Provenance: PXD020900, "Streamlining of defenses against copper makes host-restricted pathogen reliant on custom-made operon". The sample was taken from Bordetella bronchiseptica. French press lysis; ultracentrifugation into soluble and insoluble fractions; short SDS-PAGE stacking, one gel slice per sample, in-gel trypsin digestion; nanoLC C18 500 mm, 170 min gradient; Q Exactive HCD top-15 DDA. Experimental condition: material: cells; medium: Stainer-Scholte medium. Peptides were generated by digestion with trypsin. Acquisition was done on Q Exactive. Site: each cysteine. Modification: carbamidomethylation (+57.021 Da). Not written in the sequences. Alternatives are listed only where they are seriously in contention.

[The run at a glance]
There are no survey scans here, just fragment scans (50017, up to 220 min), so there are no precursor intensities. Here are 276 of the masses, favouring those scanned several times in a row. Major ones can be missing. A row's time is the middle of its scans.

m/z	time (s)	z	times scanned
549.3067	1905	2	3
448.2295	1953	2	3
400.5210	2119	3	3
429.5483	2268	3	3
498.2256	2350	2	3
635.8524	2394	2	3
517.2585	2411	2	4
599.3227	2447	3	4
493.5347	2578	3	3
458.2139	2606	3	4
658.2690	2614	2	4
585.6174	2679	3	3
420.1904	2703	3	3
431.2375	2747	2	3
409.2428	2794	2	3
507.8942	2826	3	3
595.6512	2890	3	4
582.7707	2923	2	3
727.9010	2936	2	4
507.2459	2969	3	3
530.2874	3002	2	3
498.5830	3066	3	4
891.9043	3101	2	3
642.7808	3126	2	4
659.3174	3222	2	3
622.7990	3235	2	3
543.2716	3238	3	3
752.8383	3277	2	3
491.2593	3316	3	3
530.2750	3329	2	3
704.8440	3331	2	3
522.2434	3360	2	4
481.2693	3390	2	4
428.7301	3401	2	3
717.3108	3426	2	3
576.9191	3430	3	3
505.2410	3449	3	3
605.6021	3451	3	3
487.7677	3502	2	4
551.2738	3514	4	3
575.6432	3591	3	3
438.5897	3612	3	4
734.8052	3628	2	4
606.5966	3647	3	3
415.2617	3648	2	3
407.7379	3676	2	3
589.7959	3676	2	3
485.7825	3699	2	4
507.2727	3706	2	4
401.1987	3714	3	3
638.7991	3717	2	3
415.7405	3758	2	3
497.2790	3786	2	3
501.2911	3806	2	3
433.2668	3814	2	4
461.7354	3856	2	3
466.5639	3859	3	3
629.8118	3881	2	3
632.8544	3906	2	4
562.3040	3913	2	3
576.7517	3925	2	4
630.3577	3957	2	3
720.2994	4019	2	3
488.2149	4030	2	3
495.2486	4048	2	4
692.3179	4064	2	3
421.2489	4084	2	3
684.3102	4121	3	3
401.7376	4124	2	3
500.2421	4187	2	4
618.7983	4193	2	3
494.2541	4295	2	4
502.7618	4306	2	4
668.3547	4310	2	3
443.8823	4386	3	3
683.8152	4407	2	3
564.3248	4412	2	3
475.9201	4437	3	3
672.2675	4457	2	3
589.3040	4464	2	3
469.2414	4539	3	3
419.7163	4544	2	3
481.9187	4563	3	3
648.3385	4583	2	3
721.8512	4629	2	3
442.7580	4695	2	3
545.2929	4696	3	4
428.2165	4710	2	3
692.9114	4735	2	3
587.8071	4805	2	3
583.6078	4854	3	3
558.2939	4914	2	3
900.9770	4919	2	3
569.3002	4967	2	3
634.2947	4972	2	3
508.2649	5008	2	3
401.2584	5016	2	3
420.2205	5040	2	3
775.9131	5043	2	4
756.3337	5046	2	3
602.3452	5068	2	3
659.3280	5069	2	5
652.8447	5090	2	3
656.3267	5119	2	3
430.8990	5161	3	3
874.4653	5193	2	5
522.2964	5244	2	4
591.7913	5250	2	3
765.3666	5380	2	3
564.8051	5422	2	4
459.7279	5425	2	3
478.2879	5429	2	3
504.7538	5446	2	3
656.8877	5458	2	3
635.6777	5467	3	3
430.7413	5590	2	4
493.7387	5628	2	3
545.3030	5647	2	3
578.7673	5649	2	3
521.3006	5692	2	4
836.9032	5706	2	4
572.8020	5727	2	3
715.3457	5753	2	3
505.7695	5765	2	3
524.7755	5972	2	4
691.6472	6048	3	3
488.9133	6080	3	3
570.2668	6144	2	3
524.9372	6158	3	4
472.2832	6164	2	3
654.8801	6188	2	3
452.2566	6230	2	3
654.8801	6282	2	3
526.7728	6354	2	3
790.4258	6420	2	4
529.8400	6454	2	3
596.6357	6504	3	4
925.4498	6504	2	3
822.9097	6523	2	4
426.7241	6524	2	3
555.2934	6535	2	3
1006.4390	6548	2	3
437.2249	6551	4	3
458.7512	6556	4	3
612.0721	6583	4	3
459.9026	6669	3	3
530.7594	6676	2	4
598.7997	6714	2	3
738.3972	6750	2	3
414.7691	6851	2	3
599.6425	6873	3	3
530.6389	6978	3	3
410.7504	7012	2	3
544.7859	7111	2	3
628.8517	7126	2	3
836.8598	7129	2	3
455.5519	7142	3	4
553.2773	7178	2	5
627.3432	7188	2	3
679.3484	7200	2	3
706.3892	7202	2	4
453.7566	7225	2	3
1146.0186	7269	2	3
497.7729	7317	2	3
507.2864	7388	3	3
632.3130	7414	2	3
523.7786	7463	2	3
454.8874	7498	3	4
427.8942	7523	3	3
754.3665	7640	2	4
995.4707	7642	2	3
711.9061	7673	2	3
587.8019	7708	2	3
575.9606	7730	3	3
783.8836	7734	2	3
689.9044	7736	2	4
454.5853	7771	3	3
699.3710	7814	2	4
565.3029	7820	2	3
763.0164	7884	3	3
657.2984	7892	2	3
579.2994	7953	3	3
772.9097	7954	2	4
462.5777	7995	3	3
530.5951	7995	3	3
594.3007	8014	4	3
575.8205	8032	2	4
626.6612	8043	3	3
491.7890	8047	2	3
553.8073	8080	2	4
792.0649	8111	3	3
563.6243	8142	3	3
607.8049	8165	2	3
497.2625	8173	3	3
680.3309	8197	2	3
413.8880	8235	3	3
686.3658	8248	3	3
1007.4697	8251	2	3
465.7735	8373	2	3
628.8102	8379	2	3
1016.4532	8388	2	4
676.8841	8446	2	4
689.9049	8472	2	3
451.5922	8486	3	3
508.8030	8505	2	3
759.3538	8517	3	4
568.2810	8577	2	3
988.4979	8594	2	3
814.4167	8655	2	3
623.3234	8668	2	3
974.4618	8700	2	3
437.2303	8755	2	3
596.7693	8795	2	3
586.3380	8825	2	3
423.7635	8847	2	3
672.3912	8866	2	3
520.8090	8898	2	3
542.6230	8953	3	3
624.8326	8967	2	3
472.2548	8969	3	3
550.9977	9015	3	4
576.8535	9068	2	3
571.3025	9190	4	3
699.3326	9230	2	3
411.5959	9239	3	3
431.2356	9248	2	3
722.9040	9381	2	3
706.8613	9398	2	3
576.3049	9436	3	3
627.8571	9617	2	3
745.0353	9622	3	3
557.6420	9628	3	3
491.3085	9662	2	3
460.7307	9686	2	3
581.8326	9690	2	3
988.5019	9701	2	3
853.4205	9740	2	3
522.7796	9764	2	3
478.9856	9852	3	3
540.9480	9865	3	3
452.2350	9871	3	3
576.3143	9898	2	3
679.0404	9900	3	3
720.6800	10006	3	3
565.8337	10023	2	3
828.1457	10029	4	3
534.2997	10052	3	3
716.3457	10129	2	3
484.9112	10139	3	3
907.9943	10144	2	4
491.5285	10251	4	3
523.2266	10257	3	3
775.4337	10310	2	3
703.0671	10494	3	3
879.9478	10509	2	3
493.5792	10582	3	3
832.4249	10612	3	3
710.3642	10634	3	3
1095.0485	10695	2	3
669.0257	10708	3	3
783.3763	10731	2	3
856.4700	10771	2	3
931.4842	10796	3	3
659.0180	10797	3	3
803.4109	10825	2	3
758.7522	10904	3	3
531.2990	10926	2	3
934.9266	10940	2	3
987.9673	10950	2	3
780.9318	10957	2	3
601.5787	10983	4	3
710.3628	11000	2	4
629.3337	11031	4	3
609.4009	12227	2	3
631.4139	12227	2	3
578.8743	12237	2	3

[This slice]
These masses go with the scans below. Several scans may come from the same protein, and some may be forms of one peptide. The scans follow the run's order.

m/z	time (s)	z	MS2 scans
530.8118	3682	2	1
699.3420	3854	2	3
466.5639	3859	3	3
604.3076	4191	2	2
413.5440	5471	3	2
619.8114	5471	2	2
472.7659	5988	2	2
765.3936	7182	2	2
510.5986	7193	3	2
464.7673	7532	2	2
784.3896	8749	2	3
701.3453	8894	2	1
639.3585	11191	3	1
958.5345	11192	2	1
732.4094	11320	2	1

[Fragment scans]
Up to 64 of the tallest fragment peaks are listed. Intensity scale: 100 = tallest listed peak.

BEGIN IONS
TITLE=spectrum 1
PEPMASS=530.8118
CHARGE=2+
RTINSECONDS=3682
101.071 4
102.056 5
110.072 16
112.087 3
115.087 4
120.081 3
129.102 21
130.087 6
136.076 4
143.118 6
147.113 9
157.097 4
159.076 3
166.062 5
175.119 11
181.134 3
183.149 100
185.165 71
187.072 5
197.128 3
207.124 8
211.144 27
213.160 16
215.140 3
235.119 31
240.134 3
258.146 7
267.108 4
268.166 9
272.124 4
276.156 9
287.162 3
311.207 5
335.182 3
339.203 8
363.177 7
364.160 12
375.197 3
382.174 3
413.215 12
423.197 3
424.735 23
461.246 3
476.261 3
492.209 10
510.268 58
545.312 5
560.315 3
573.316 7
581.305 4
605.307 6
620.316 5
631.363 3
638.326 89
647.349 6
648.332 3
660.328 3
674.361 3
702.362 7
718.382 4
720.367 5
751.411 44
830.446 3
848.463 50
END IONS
First choice: IVPLGAPHEK
Match confidence: confident
Protein: Bifunctional protein PutA (putA, A0A0H3LL36)
Assigned peaks:
ion	m/z
immonium E	102.06
immonium H	110.07
y1-H2O	129.10
y1-NH3	130.09
y1	147.11
int(PL-CO)	183.15
a2	185.17
int(VP)	197.13
int(PH-CO)	207.12
int(PL)	211.14
b2	213.16
int(PH)	235.12
y2-H2O	258.15
int(HE)	267.11
int(PLG)	268.17
y2	276.16
int(PLGA)	339.20
int(GAPH)	363.18
int(PHE)	364.16
y3	413.22
y8(2+)	424.74
y4	510.27
int(PLGAPH)	573.32
y5	581.31
y6-H2O	620.32
y6	638.33
y7	751.41
y8-H2O	830.45
y8	848.46
Likely co-fragmented peptide: GVDAASVAGTGR/2 at m/z 530.77, with b2 157.10, y1 175.12, b3 272.12, y5 461.25, y6 560.32, y7 647.35, y8 718.38

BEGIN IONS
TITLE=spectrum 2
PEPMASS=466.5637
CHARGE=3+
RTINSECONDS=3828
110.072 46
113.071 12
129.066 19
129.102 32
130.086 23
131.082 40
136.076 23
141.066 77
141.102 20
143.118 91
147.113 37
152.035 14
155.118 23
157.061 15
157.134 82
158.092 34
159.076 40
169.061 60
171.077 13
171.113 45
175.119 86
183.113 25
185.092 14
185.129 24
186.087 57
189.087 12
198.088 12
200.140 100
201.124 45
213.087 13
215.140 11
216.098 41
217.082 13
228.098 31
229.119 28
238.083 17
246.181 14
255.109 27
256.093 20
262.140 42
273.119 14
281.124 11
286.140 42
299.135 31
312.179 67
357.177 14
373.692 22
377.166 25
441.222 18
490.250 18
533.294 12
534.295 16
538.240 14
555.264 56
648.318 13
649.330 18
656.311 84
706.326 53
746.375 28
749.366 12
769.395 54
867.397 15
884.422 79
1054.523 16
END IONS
First choice: ANSAGLDLTNEHR
Match confidence: confident
Protein: Bifunctional protein PutA (putA, A0A0H3LL36)
Assigned peaks:
ion	m/z
immonium H	110.07
a2	158.09
b2-NH3	169.06
y1	175.12
b2	186.09
int(SAG-H2O)	198.09
int(SAG)	216.10
b3-H2O	255.11
b3-NH3	256.09
b3	273.12
int(GLD)	286.14
y2	312.18
int(AGLD)	357.18
y3	441.22
y8-H2O(2+)	490.25
y4-NH3	538.24
y4	555.26
y5	656.31
y6	769.40
y7-NH3	867.40
y7	884.42
y9	1054.52

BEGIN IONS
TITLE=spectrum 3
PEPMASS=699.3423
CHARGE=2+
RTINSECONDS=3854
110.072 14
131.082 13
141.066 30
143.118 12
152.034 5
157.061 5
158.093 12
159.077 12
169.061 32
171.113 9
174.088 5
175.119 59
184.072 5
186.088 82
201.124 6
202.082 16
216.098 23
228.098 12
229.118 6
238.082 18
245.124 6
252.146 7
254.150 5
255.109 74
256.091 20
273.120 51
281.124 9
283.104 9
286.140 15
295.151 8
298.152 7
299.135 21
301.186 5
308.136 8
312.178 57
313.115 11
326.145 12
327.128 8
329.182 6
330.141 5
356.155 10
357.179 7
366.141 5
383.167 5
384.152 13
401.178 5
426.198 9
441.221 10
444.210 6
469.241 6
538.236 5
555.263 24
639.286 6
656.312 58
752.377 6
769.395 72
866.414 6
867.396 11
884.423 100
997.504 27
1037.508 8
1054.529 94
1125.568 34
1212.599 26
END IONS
Same neutral mass as scan 2, at another charge and at about the same time. Recurring here: that scan's y1, y2, y3, y4, y5, y6, y7 and y9.
First choice: ANSAGLDLTNEHR
Match confidence: confident
Protein: Bifunctional protein PutA (putA, A0A0H3LL36)
Assigned peaks:
ion	m/z
immonium H	110.07
int(SA-CO)	131.08
int(SA-H2O)	141.07
int(GL-CO)	143.12
a2	158.09
int(SA)	159.08
b2-NH3	169.06
int(GL)	171.11
int(NS-CO)	174.09
y1	175.12
int(NS-H2O)	184.07
b2	186.09
int(LD-CO)	201.12
int(NS)	202.08
int(TN)	216.10
int(LD)	229.12
a3	245.12
b3-H2O	255.11
b3-NH3	256.09
b3	273.12
int(GLD)	286.14
y2-NH3	295.15
y2	312.18
b4-H2O	326.15
b4-NH3	327.13
int(LTN)	329.18
int(NSAG)	330.14
int(AGLD)	357.18
b5-H2O	383.17
b5-NH3	384.15
b5	401.18
y3	441.22
int(DLTN)	444.21
y4-NH3	538.24
y4	555.26
y5-NH3	639.29
y5	656.31
y6-NH3	752.38
y6	769.40
y7-H2O	866.41
y7-NH3	867.40
y7	884.42
y8	997.50
y9-NH3	1037.51
y9	1054.53
y10	1125.57
y11	1212.60

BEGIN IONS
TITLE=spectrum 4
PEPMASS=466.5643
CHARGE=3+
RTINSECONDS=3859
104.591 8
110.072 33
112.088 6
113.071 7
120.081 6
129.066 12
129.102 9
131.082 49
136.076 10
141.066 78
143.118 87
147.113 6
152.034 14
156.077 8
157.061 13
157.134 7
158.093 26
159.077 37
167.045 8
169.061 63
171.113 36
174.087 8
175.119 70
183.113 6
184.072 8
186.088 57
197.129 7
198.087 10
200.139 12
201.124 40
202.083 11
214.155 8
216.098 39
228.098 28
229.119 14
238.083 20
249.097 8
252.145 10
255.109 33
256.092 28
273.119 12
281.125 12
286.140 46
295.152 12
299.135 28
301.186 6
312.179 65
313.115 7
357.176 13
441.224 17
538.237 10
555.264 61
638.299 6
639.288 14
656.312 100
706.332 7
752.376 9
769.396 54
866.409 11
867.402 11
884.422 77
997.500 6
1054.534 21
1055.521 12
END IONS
The same neutral mass as scan 3, in a different charge state and at about the same time. Recurring here: scan 3's y2, y3, y4, y5, y6, y7, y8 and y9.
First choice: ANSAGLDLTNEHR
Match confidence: confident
Protein: Bifunctional protein PutA (putA, A0A0H3LL36)
Assigned peaks:
ion	m/z
immonium H	110.07
immonium R-NH3	112.09
int(AG)	129.07
int(SA-CO)	131.08
int(SA-H2O)	141.07
int(GL-CO)	143.12
a2	158.09
int(SA)	159.08
b2-NH3	169.06
int(GL)	171.11
int(NS-CO)	174.09
y1	175.12
int(NS-H2O)	184.07
b2	186.09
int(TN-H2O)	198.09
int(LD-CO)	201.12
int(NS)	202.08
int(TN)	216.10
int(LD)	229.12
b3-H2O	255.11
b3-NH3	256.09
b3	273.12
int(GLD)	286.14
y2-NH3	295.15
y2	312.18
int(AGLD)	357.18
y3	441.22
y4-NH3	538.24
y4	555.26
y5-H2O	638.30
y5-NH3	639.29
y5	656.31
y6-NH3	752.38
y6	769.40
y7-H2O	866.41
y7-NH3	867.40
y7	884.42
y8	997.50
y9	1054.53

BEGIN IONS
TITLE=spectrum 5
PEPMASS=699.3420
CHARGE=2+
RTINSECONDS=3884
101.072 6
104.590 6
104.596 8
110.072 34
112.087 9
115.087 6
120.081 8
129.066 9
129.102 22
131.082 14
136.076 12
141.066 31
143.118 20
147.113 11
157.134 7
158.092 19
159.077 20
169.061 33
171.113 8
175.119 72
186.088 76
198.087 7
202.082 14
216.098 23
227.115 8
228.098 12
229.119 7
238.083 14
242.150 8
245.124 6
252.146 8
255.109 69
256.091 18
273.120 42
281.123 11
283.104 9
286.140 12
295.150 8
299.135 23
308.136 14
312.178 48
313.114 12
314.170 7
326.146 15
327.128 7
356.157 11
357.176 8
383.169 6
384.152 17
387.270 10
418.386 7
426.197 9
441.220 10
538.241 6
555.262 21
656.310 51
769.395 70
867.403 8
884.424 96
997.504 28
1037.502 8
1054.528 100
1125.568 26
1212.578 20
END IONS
The same neutral mass as scan 2, at another charge. The peaks in common include scan 2's y1, y2, y3, y4, y5, y6, y7 and y9.
First choice: ANSAGLDLTNEHR
Match confidence: confident
Protein: Bifunctional protein PutA (putA, A0A0H3LL36)
Assigned peaks:
ion	m/z
int(AG-CO)	101.07
immonium H	110.07
immonium R-NH3	112.09
int(AG)	129.07
int(SA-CO)	131.08
int(SA-H2O)	141.07
int(GL-CO)	143.12
a2	158.09
int(SA)	159.08
b2-NH3	169.06
int(GL)	171.11
y1	175.12
b2	186.09
int(TN-H2O)	198.09
int(NS)	202.08
int(TN)	216.10
int(LD)	229.12
int(AGL)	242.15
a3	245.12
b3-H2O	255.11
b3-NH3	256.09
b3	273.12
int(GLD)	286.14
y2-NH3	295.15
y2	312.18
b4-H2O	326.15
b4-NH3	327.13
int(AGLD)	357.18
b5-H2O	383.17
b5-NH3	384.15
y3	441.22
y4-NH3	538.24
y4	555.26
y5	656.31
y6	769.40
y7-NH3	867.40
y7	884.42
y8	997.50
y9-NH3	1037.50
y9	1054.53
y10	1125.57

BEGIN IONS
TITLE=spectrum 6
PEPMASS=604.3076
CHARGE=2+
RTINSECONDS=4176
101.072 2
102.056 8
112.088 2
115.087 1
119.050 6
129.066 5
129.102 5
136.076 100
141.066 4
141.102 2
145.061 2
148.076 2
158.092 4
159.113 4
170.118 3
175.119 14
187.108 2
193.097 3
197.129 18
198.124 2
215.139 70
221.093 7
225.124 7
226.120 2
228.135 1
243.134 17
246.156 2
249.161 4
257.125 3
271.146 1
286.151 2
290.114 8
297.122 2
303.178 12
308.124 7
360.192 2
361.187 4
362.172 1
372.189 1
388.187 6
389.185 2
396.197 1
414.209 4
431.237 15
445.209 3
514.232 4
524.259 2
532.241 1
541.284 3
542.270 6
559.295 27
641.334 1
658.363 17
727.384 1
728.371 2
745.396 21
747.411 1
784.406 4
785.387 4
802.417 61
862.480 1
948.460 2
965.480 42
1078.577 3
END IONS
First choice: ELYGSVQQGAR
Match confidence: confident
Protein: Bifunctional protein PutA (putA, A0A0H3LL36)
Assigned peaks:
ion	m/z
immonium Q	101.07
a1	102.06
immonium R-NH3	112.09
int(GA)	129.07
immonium Y	136.08
int(GS)	145.06
y1-NH3	158.09
int(SV-CO)	159.11
y1	175.12
int(SV)	187.11
int(YG-CO)	193.10
a2	215.14
int(YG)	221.09
b2-H2O	225.12
int(VQ)	228.14
b2	243.13
y2	246.16
int(QQ)	257.13
y3-NH3	286.15
int(YGS-H2O)	290.11
y3	303.18
int(YGS)	308.12
int(GSVQ)	372.19
b3-H2O	388.19
y4-NH3	414.21
y4	431.24
b4-H2O	445.21
b5-H2O	532.24
y5-NH3	542.27
y5	559.30
y6-NH3	641.33
y6	658.36
y7-H2O	727.38
y7-NH3	728.37
y7	745.40
y8-H2O	784.41
y8-NH3	785.39
y8	802.42
y9-NH3	948.46
y9	965.48

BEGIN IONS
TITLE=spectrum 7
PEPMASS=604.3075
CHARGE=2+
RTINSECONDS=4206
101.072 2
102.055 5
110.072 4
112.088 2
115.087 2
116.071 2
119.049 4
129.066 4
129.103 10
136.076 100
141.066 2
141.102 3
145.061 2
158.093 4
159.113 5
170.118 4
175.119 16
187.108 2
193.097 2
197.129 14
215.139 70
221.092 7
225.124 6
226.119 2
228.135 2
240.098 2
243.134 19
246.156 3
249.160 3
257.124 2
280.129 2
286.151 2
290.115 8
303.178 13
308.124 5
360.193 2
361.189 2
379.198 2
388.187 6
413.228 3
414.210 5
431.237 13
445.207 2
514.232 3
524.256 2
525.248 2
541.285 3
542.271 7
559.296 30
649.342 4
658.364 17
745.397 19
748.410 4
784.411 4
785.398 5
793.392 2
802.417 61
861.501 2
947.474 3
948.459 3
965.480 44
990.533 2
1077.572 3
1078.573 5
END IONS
Same precursor as scan 6. Shared peaks include scan 6's y2, y3, y4, y5, y6, y7, y8 and y9.
First choice: ELYGSVQQGAR
Match confidence: confident
Protein: Bifunctional protein PutA (putA, A0A0H3LL36)
Assigned peaks:
ion	m/z
immonium Q	101.07
a1	102.06
immonium R-NH3	112.09
int(GA)	129.07
immonium Y	136.08
int(GS)	145.06
y1-NH3	158.09
int(SV-CO)	159.11
y1	175.12
int(SV)	187.11
int(YG-CO)	193.10
a2	215.14
int(YG)	221.09
b2-H2O	225.12
int(VQ)	228.14
b2	243.13
y2	246.16
int(QQ)	257.12
y3-NH3	286.15
int(YGS-H2O)	290.12
y3	303.18
int(YGS)	308.12
b3-H2O	388.19
y4-H2O	413.23
y4-NH3	414.21
y4	431.24
b4-H2O	445.21
y5-NH3	542.27
y5	559.30
y6	658.36
y7	745.40
y8-H2O	784.41
y8-NH3	785.40
y8	802.42
y9-H2O	947.47
y9-NH3	948.46
y9	965.48
y10	1078.57

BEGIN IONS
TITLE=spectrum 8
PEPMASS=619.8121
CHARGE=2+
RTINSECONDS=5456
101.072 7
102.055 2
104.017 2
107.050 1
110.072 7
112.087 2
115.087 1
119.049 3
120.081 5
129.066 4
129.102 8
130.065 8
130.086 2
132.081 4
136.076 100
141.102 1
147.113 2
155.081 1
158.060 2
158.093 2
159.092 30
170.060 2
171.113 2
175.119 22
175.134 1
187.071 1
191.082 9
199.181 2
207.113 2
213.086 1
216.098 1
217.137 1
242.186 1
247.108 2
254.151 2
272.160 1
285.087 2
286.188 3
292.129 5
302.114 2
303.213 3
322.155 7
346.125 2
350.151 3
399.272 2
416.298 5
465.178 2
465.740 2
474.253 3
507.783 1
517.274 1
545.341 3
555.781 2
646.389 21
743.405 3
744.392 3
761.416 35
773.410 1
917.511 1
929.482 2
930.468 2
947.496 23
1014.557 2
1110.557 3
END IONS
First choice: GAYWDTEIKR
Match confidence: confident
Protein: Bifunctional protein PutA (putA, A0A0H3LL36)
Assigned peaks:
ion	m/z
a2	101.07
immonium E	102.06
immonium R-NH3	112.09
b2	129.07
immonium Y	136.08
y1-NH3	158.09
immonium W	159.09
y1	175.12
int(IK)	242.19
y2-NH3	286.19
b3	292.13
int(WD)	302.11
y2	303.21
int(YW-CO)	322.16
int(DTE)	346.13
int(YW)	350.15
y3-NH3	399.27
y3	416.30
int(YWD)	465.18
y7-NH3(2+)	465.74
y7(2+)	474.25
y4	545.34
y8(2+)	555.78
y5	646.39
y6-H2O	743.41
y6-NH3	744.39
y6	761.42
y7-H2O	929.48
y7-NH3	930.47
y7	947.50
y8	1110.56

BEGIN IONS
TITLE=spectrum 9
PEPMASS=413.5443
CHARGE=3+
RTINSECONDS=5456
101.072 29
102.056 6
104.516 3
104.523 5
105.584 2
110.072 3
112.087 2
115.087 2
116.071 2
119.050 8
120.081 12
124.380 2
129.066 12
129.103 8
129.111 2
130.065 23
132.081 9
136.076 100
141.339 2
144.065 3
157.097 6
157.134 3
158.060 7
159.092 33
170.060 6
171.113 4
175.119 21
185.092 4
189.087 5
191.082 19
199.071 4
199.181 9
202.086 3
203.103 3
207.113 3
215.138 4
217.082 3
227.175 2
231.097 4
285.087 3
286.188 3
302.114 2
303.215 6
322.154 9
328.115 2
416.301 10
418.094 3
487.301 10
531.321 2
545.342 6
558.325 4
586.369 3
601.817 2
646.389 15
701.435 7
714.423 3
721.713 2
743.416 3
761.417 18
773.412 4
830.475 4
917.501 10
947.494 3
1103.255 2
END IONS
Same neutral mass as scan 8, at another charge and at about the same time. The peaks in common include scan 8's b2, y1, y2, y3, y4, y5, y6 and y7.
First choice: GAYWDTEIKR
Match confidence: confident
Protein: Bifunctional protein PutA (putA, A0A0H3LL36)
Assigned peaks:
ion	m/z
a2	101.07
immonium E	102.06
immonium R-NH3	112.09
b2	129.07
immonium Y	136.08
immonium W	159.09
y1	175.12
int(DT-CO)	189.09
int(DT-H2O)	199.07
int(TE-CO)	203.10
int(DT)	217.08
int(TE)	231.10
y2-NH3	286.19
int(WD)	302.11
y2	303.22
y3	416.30
y4	545.34
y5	646.39
y6	761.42
y7	947.49

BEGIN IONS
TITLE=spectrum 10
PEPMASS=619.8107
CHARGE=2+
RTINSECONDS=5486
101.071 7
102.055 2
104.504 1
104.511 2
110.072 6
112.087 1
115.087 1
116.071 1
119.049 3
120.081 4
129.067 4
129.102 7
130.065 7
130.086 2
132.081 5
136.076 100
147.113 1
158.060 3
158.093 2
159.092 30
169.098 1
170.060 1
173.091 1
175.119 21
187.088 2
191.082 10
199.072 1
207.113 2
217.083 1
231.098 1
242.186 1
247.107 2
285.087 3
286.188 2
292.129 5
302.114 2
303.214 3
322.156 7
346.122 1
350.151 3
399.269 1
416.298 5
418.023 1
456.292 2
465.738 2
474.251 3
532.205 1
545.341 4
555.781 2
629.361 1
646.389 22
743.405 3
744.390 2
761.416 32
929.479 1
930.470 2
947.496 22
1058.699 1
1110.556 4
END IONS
The same precursor as scan 8. Recurring here: scan 8's y3, y4, y5, y6, y7, y7(2+), y8 and y8(2+).
First choice: GAYWDTEIKR
Match confidence: confident
Protein: Bifunctional protein PutA (putA, A0A0H3LL36)
Assigned peaks:
ion	m/z
a2	101.07
immonium E	102.06
immonium R-NH3	112.09
b2	129.07
immonium Y	136.08
y1-NH3	158.09
immonium W	159.09
y1	175.12
int(DT-H2O)	199.07
int(DT)	217.08
int(TE)	231.10
int(IK)	242.19
y2-NH3	286.19
b3	292.13
int(WD)	302.11
y2	303.21
int(YW-CO)	322.16
int(DTE)	346.12
int(YW)	350.15
y3-NH3	399.27
y3	416.30
y7-NH3(2+)	465.74
y7(2+)	474.25
int(WDTE)	532.21
y4	545.34
y8(2+)	555.78
y5-NH3	629.36
y5	646.39
y6-H2O	743.41
y6-NH3	744.39
y6	761.42
y7-H2O	929.48
y7-NH3	930.47
y7	947.50
y8	1110.56

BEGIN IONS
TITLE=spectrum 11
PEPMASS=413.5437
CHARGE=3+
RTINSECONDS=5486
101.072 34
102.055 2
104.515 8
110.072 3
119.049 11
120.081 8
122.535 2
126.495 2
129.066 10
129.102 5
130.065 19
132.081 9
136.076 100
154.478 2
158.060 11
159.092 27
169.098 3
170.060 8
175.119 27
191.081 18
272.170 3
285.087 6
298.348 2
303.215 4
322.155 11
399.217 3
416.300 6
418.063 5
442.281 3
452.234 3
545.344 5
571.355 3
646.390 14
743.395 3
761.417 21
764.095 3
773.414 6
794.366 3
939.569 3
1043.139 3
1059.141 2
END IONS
Same neutral mass as scan 8, in a different charge state. The peaks in common include that scan's b2, y1, y2, y3, y4, y5 and y6.
First choice: GAYWDTEIKR
Match confidence: confident
Protein: Bifunctional protein PutA (putA, A0A0H3LL36)
Assigned peaks:
ion	m/z
a2	101.07
immonium E	102.06
b2	129.07
immonium Y	136.08
immonium W	159.09
y1	175.12
y2	303.22
y3	416.30
y4	545.34
y5	646.39
y6	761.42

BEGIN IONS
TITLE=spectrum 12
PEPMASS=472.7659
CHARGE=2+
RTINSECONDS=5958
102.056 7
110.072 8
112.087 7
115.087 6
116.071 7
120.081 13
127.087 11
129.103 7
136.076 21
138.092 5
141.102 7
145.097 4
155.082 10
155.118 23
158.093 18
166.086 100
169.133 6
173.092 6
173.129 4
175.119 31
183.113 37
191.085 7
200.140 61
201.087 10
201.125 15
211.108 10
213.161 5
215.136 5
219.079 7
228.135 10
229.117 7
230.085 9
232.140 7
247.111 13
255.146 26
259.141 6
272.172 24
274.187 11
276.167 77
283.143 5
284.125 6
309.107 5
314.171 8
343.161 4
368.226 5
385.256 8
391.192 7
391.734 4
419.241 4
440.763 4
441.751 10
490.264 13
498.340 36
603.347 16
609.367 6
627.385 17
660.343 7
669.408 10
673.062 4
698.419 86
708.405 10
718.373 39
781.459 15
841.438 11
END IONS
First choice: VM(+15.99)AELLPR
Match confidence: confident
Protein: Bifunctional protein PutA (putA, A0A0H3LL36)
Assigned peaks:
ion	m/z
immonium E	102.06
immonium R-NH3	112.09
y1-NH3	158.09
y1	175.12
b2-CH4SO	183.11
b2	247.11
y2-NH3	255.15
y2	272.17
int(AEL)	314.17
y3-NH3	368.23
y3	385.26
parent-CH4SO(2+)	440.76
y4	498.34
y5-H2O	609.37
y5	627.39
y6	698.42
y7-CH4SO	781.46
Likely co-fragmented peptide: NLDIVDTR/2 at m/z 473.25, with b2 228.14, y2 276.17, b3 343.16, y3 391.19, y4 490.26, y5 603.35, y6 718.37

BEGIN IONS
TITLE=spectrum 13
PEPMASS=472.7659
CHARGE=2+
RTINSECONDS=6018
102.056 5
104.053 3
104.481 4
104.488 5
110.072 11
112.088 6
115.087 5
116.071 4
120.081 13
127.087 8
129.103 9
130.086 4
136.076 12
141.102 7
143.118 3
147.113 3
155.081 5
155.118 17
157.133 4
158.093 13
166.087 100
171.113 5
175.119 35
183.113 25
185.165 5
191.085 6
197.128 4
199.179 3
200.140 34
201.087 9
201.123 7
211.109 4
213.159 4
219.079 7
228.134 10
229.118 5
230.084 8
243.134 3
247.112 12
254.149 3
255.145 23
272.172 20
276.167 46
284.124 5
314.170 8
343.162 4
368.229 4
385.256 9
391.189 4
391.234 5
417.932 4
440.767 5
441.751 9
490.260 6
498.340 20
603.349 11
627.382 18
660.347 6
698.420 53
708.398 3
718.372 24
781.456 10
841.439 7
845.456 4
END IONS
The same precursor as scan 12. The peaks in common include scan 12's b2, y1, y2, y3, y4, y5 and y6.
First choice: VM(+15.99)AELLPR
Match confidence: confident
Protein: Bifunctional protein PutA (putA, A0A0H3LL36)
Assigned peaks:
ion	m/z
immonium E	102.06
immonium M	104.05
immonium R-NH3	112.09
y1-NH3	158.09
y1	175.12
b2-CH4SO	183.11
b2	247.11
b3-CH4SO	254.15
y2-NH3	255.15
y2	272.17
int(AEL)	314.17
y3-NH3	368.23
y3	385.26
parent-CH4SO(2+)	440.77
y4	498.34
y5	627.38
y6	698.42
y7-CH4SO	781.46
y7	845.46
Likely co-fragmented peptide: NLDIVDTR/2 at m/z 473.25, with b2 228.13, y2 276.17, b3 343.16, y4 490.26, y5 603.35, y6 718.37

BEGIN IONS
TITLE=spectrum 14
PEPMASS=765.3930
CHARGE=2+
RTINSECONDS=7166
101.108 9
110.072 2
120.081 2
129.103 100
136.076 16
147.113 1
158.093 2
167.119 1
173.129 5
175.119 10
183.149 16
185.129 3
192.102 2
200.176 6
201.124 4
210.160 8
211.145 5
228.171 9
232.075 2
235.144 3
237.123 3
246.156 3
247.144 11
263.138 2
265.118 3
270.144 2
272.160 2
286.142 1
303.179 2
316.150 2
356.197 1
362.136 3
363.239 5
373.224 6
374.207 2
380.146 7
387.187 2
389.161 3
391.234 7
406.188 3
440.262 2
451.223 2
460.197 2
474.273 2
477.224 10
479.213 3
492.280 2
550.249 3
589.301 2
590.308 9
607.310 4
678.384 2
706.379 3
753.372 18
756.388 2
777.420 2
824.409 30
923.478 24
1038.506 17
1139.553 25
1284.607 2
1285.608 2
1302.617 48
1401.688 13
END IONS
First choice: KVYTDVAYLACAR
Match confidence: confident
Protein: Bifunctional protein PutA (putA, A0A0H3LL36)
Assigned peaks:
ion	m/z
a1	101.11
immonium Y	136.08
y1-NH3	158.09
y1	175.12
int(LA)	185.13
a2	200.18
b2-H2O	210.16
b2-NH3	211.15
b2	228.17
int(AC)	232.08
int(VY-CO)	235.14
int(YT-CO)	237.12
y2	246.16
int(VY)	263.14
int(YT)	265.12
int(DVA)	286.14
int(TDV)	316.15
int(YTD-H2O)	362.14
a3	363.24
b3-H2O	373.22
b3-NH3	374.21
int(YTD)	380.15
int(TDVA)	387.19
y3-NH3	389.16
b3	391.23
y3	406.19
y4-NH3	460.20
b4-H2O	474.27
y4	477.22
int(VYTD)	479.21
b4	492.28
b5-H2O	589.30
y5	590.31
b5	607.31
a6	678.38
b6	706.38
y6	753.37
parent-H2O(2+)	756.39
b7	777.42
y7	824.41
y8	923.48
y9	1038.51
y10	1139.55
y11	1302.62
y12	1401.69

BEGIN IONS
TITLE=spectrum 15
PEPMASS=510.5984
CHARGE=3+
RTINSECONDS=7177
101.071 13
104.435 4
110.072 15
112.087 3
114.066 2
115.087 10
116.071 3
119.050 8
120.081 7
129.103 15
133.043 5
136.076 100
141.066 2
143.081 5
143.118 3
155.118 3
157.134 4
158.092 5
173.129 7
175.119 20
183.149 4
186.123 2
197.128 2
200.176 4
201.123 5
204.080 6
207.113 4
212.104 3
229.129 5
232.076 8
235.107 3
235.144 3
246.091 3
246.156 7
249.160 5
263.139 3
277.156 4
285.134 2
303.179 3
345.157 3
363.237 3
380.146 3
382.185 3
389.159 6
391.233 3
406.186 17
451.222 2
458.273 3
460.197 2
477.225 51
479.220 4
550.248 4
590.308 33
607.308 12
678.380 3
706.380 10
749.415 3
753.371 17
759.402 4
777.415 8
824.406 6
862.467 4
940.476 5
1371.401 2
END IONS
The same neutral mass as scan 14, at another charge and at about the same time. The peaks in common include scan 14's b7, y1, y2, y3, y4, y5, y6 and y7.
First choice: KVYTDVAYLACAR
Match confidence: confident
Protein: Bifunctional protein PutA (putA, A0A0H3LL36)
Assigned peaks:
ion	m/z
immonium R-NH3	112.09
immonium C(cam)	133.04
immonium Y	136.08
y1-NH3	158.09
y1	175.12
a2	200.18
int(AC-CO)	204.08
int(AY-CO)	207.11
y2-NH3	229.13
int(AC)	232.08
int(AY)	235.11
int(VY-CO)	235.14
y2	246.16
int(YL-CO)	249.16
int(VY)	263.14
int(YL)	277.16
int(LAC)	345.16
a3	363.24
int(YTD)	380.15
y3-NH3	389.16
b3	391.23
y3	406.19
y4-NH3	460.20
y4	477.23
y5	590.31
b5	607.31
a6	678.38
b6	706.38
a7	749.42
y6	753.37
b7-H2O	759.40
b7	777.42
y7	824.41
b8	940.48

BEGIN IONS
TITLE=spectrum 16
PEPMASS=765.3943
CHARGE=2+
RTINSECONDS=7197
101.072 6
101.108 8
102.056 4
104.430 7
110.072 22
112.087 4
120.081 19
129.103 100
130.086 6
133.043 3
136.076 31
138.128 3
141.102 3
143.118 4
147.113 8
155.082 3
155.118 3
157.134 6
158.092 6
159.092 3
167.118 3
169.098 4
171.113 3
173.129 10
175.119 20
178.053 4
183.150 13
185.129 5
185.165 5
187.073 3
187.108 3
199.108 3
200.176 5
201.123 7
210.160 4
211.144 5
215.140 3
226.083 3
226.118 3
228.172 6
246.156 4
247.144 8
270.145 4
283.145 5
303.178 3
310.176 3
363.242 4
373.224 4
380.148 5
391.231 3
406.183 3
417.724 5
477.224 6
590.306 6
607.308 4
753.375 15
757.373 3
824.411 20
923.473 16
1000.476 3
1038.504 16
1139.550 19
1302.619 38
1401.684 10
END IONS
Same neutral mass as scan 15, at another charge and at about the same time. The peaks in common include that scan's b5, y1, y2, y3, y4, y5, y6 and y7.
First choice: KVYTDVAYLACAR
Match confidence: confident
Protein: Bifunctional protein PutA (putA, A0A0H3LL36)
Assigned peaks:
ion	m/z
a1	101.11
immonium R-NH3	112.09
immonium C(cam)	133.04
immonium Y	136.08
int(VA-CO)	143.12
int(LA-CO)	157.13
y1-NH3	158.09
int(VA)	171.11
y1	175.12
int(LA)	185.13
a2	200.18
b2-H2O	210.16
b2-NH3	211.14
b2	228.17
y2	246.16
a3	363.24
b3-H2O	373.22
int(YTD)	380.15
b3	391.23
y3	406.18
y4	477.22
y5	590.31
b5	607.31
y6	753.38
y7	824.41
y8	923.47
y9	1038.50
y10	1139.55
y11	1302.62
y12	1401.68

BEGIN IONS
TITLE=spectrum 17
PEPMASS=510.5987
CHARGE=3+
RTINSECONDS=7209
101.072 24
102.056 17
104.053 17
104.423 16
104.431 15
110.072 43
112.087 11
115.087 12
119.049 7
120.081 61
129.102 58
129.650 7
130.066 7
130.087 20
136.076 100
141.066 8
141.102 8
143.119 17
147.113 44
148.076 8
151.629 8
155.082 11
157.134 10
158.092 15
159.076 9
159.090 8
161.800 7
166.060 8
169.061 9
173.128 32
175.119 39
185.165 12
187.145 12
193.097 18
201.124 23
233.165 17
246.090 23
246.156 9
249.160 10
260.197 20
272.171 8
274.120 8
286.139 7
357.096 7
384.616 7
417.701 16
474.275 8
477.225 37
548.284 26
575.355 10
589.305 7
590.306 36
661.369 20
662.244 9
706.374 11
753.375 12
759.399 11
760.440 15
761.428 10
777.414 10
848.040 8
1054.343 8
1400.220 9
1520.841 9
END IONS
The same neutral mass as scan 16, in a different charge state and at about the same time. The peaks in common include scan 16's y1, y2, y4, y5 and y6.
First choice: KVYTDVAYLACAR
Match confidence: confident
Protein: Bifunctional protein PutA (putA, A0A0H3LL36)
Assigned peaks:
ion	m/z
immonium R-NH3	112.09
immonium Y	136.08
y1-NH3	158.09
y1	175.12
y2	246.16
int(DVA)	286.14
b4-H2O	474.28
y4	477.23
b5-H2O	589.31
y5	590.31
b6	706.37
y6	753.38
b7-H2O	759.40
b7	777.41

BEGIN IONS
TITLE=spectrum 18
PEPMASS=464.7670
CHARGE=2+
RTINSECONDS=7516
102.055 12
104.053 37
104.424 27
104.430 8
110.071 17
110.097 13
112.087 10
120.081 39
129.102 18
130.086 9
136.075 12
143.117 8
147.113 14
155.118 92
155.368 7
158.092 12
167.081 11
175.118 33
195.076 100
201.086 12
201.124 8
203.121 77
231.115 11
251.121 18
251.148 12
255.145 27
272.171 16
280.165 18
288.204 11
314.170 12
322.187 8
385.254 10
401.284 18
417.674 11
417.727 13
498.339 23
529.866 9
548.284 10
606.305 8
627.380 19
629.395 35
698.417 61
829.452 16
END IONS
Against scan 12, this peptide measures about 16.00 Da lighter. The peaks in common include that scan's y1, y2, y3, y4, y5 and y6. Moved by the same mass: that scan's b2 to 231.12.
First choice: VMAELLPR
Match confidence: confident
Protein: Bifunctional protein PutA (putA, A0A0H3LL36)
Assigned peaks:
ion	m/z
immonium E	102.06
immonium M	104.05
immonium R-NH3	112.09
y1-NH3	158.09
y1	175.12
a2	203.12
b2	231.12
y2-NH3	255.15
y2	272.17
int(AEL)	314.17
y3	385.25
y4	498.34
y5	627.38
y6	698.42
y7	829.45

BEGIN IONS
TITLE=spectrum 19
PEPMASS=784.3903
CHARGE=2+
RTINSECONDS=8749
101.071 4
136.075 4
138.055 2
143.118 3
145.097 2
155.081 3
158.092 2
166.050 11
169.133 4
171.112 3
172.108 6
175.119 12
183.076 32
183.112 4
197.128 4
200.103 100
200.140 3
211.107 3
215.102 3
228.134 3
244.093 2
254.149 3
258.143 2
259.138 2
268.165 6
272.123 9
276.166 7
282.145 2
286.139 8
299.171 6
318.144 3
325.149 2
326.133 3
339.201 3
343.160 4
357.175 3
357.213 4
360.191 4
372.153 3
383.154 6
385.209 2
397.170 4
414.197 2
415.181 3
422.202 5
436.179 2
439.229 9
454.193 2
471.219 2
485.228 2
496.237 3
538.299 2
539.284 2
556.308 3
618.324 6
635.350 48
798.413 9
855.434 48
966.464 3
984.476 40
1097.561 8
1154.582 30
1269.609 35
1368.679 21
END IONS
First choice: AQVDGLEGYPVYTR
Match confidence: confident
Protein: Bifunctional protein PutA (putA, A0A0H3LL36)
Assigned peaks:
ion	m/z
immonium Q	101.07
immonium Y	136.08
int(GL-CO)	143.12
y1-NH3	158.09
int(PV-CO)	169.13
int(GL)	171.11
a2	172.11
y1	175.12
b2-NH3	183.08
int(PV)	197.13
b2	200.10
int(QV-CO)	200.14
int(VD)	215.10
int(QV)	228.13
y2-NH3	259.14
int(VDG)	272.12
y2	276.17
b3-NH3	282.15
int(DGL)	286.14
b3	299.17
int(GYP)	318.14
int(QVD)	343.16
int(GLEG)	357.18
int(YPV)	360.19
int(VDGL)	385.21
b4-NH3	397.17
b4	414.20
int(DGLE)	415.18
y3-NH3	422.20
y3	439.23
b5-NH3	454.19
b5	471.22
y4	538.30
y5-NH3	618.32
y5	635.35
y6	798.41
y7	855.43
y8-H2O	966.46
y8	984.48
y9	1097.56
y10	1154.58
y11	1269.61
y12	1368.68

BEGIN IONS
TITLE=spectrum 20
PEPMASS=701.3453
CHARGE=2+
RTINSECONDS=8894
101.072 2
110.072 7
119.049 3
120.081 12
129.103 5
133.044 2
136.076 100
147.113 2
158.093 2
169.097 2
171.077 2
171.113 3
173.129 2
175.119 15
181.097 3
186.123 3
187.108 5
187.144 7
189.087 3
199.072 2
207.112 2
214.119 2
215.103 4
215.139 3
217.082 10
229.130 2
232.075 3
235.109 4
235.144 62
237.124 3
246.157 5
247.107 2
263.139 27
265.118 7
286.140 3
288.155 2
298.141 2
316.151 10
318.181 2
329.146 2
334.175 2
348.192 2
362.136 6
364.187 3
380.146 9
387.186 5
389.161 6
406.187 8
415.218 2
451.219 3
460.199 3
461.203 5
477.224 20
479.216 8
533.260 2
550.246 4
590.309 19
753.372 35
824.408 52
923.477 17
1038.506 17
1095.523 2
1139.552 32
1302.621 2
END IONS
Compared with scan 14, the neutral mass is about 128.10 Da lighter. Shared peaks include scan 14's y4, y5, y6, y7, y8, y9, y10 and y11. Shifted by that mass: that scan's b3 to 263.14 (b2 here), b4 to 364.19 (b3 here), b5 to 479.22 (b4 here).
First choice: VYTDVAYLACAR
Match confidence: confident
Protein: Bifunctional protein PutA (putA, A0A0H3LL36)
Assigned peaks:
ion	m/z
immonium C(cam)	133.04
immonium Y	136.08
y1-NH3	158.09
int(VA)	171.11
y1	175.12
int(DV-CO)	187.11
int(TD-CO)	189.09
int(TD-H2O)	199.07
int(AY-CO)	207.11
int(DV)	215.10
int(TD)	217.08
y2-NH3	229.13
int(AC)	232.08
int(AY)	235.11
a2	235.14
int(YT-CO)	237.12
y2	246.16
int(YT-H2O)	247.11
b2	263.14
int(YT)	265.12
int(DVA)	286.14
int(TDV-H2O)	298.14
int(TDV)	316.15
int(VAY)	334.18
int(AYL)	348.19
int(YTD-H2O)	362.14
b3	364.19
int(YTD)	380.15
int(TDVA)	387.19
y3-NH3	389.16
y3	406.19
a4	451.22
y4-NH3	460.20
b4-H2O	461.20
y4	477.22
b4	479.22
y5	590.31
y6	753.37
y7	824.41
y8	923.48
y9	1038.51
y10	1139.55
y11	1302.62

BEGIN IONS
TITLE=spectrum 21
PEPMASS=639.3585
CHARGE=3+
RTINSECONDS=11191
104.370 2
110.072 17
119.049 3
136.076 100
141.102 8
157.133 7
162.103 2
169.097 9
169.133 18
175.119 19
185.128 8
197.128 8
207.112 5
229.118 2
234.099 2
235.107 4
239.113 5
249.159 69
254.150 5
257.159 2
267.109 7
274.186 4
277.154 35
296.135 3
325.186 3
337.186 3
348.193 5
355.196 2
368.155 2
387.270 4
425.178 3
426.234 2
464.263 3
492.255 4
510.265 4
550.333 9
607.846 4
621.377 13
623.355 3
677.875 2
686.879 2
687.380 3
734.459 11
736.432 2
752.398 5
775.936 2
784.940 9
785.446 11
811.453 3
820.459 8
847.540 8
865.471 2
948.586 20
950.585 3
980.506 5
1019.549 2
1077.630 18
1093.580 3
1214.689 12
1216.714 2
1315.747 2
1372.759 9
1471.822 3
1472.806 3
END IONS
First choice: IYAPVGTHETLLAYLVR
Match confidence: confident
Protein: Bifunctional protein PutA (putA, A0A0H3LL36)
Assigned peaks:
ion	m/z
immonium H	110.07
immonium Y	136.08
int(AP-CO)	141.10
int(LA-CO)	157.13
int(AP)	169.10
int(PV-CO)	169.13
y1	175.12
int(LA)	185.13
int(PV)	197.13
int(YA-CO)	207.11
int(YA)	235.11
int(TH)	239.11
a2	249.16
int(PVG)	254.15
y2-NH3	257.16
int(HE)	267.11
y2	274.19
b2	277.15
int(GTH)	296.14
int(APVG)	325.19
b3	348.19
int(PVGT)	355.20
int(THE)	368.16
y3	387.27
int(GTHE)	425.18
int(PVGTH)	492.26
y4	550.33
y10(2+)	607.85
y5	621.38
y12-H2O(2+)	677.88
y12(2+)	686.88
y12(2+)+i	687.38
y6	734.46
y14-H2O(2+)	775.94
y14(2+)	784.94
y14(2+)+i	785.45
y15-H2O(2+)	811.45
y15(2+)	820.46
y7	847.54
y8	948.59
y9	1077.63
y10	1214.69
y11	1315.75
y12	1372.76
y13	1471.82

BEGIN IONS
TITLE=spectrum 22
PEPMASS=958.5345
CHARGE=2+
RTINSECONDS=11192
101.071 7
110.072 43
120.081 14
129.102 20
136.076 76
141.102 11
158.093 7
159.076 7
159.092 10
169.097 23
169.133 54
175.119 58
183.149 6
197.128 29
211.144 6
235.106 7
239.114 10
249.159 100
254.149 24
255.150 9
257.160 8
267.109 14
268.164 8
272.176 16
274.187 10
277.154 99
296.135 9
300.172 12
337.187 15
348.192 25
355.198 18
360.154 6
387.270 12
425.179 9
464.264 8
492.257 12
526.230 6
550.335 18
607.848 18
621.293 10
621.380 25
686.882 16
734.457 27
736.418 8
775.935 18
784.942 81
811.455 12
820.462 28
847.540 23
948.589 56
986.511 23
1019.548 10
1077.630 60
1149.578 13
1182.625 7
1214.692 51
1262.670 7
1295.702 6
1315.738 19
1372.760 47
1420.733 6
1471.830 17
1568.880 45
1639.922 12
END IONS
The same neutral mass as scan 21, at another charge and at about the same time. The peaks in common include scan 21's y10, y10(2+), y11, y12, y12(2+), y13, y14(2+) and y15(2+).
First choice: IYAPVGTHETLLAYLVR
Match confidence: confident
Protein: Bifunctional protein PutA (putA, A0A0H3LL36)
Assigned peaks:
ion	m/z
immonium H	110.07
immonium Y	136.08
int(AP-CO)	141.10
y1-NH3	158.09
int(GT)	159.08
int(AP)	169.10
int(PV-CO)	169.13
y1	175.12
int(PV)	197.13
int(YA)	235.11
int(TH)	239.11
a2	249.16
int(PVG)	254.15
y2-NH3	257.16
int(HE)	267.11
int(APV)	268.16
y2	274.19
b2	277.15
int(GTH)	296.14
b3	348.19
int(PVGT)	355.20
y3	387.27
int(GTHE)	425.18
int(PVGTH)	492.26
y4	550.34
y10(2+)	607.85
y12(2+)	686.88
y6	734.46
y13(2+)	736.42
y14-H2O(2+)	775.94
y14(2+)	784.94
y15-H2O(2+)	811.46
y15(2+)	820.46
y7	847.54
y8	948.59
y9	1077.63
b11	1182.63
y10	1214.69
b12	1295.70
y11	1315.74
y12	1372.76
y13	1471.83
y14	1568.88
y15	1639.92

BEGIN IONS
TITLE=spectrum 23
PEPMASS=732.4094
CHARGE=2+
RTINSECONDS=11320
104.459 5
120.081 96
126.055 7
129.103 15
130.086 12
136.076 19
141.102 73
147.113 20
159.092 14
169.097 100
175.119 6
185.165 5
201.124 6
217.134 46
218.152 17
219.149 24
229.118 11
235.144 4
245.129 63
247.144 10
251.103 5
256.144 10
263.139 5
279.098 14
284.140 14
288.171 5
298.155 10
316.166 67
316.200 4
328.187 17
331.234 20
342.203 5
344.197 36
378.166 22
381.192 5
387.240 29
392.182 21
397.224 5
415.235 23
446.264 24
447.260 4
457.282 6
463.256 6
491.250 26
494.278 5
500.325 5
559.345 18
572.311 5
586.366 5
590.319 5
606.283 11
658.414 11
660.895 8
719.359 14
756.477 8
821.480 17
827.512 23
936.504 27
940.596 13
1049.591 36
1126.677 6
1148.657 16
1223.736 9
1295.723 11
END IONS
First choice: APFVIDYVIDLAK
Match confidence: confident
Protein: Bifunctional protein PutA (putA, A0A0H3LL36)
Assigned peaks:
ion	m/z
immonium F	120.08
y1-H2O	129.10
y1-NH3	130.09
immonium Y	136.08
a2	141.10
y1	147.11
b2	169.10
y2-NH3	201.12
int(PF-CO)	217.13
y2	218.15
int(FV-CO)	219.15
int(ID)	229.12
int(YV-CO)	235.14
int(PF)	245.13
int(FV)	247.14
int(DY-CO)	251.10
int(YV)	263.14
int(DY)	279.10
a3	288.17
b3-H2O	298.16
b3	316.17
int(VID)	328.19
y3	331.23
int(IDL)	342.20
int(PFV)	344.20
int(DYV)	378.17
a4	387.24
int(IDY)	392.18
b4-H2O	397.22
b4	415.24
y4	446.26
int(PFVI)	457.28
int(VIDY)	491.25
y5	559.35
int(PFVID)	572.31
y6	658.41
y7	821.48
y8	936.50
y9	1049.59
y10	1148.66
y11	1295.72

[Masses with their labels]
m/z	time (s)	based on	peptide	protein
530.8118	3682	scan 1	IVPLGAPHEK	putA
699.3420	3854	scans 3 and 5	ANSAGLDLTNEHR	putA
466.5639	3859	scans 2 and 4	ANSAGLDLTNEHR	putA
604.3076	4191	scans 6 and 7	ELYGSVQQGAR	putA
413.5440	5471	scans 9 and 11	GAYWDTEIKR	putA
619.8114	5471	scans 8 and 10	GAYWDTEIKR	putA
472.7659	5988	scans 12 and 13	VM(+15.99)AELLPR	putA
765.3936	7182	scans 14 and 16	KVYTDVAYLACAR	putA
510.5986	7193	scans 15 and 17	KVYTDVAYLACAR	putA
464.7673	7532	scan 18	VMAELLPR	putA
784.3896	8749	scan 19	AQVDGLEGYPVYTR	putA
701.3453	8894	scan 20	VYTDVAYLACAR	putA
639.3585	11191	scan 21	IYAPVGTHETLLAYLVR	putA
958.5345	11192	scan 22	IYAPVGTHETLLAYLVR	putA
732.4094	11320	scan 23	APFVIDYVIDLAK	putA

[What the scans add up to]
- Scans 1, 2, 3, 4, 5, 6, 7, 8, 9, 10, 11, 12, 13, 14, 15, 16, 17, 18, 19, 20, 21, 22 and 23: 10 peptides of Bifunctional protein PutA (putA, A0A0H3LL36). These scans cover residues 338-345, 403-415, 428-464, 532-548, 584-593 and 599-622 of its 1273 residues.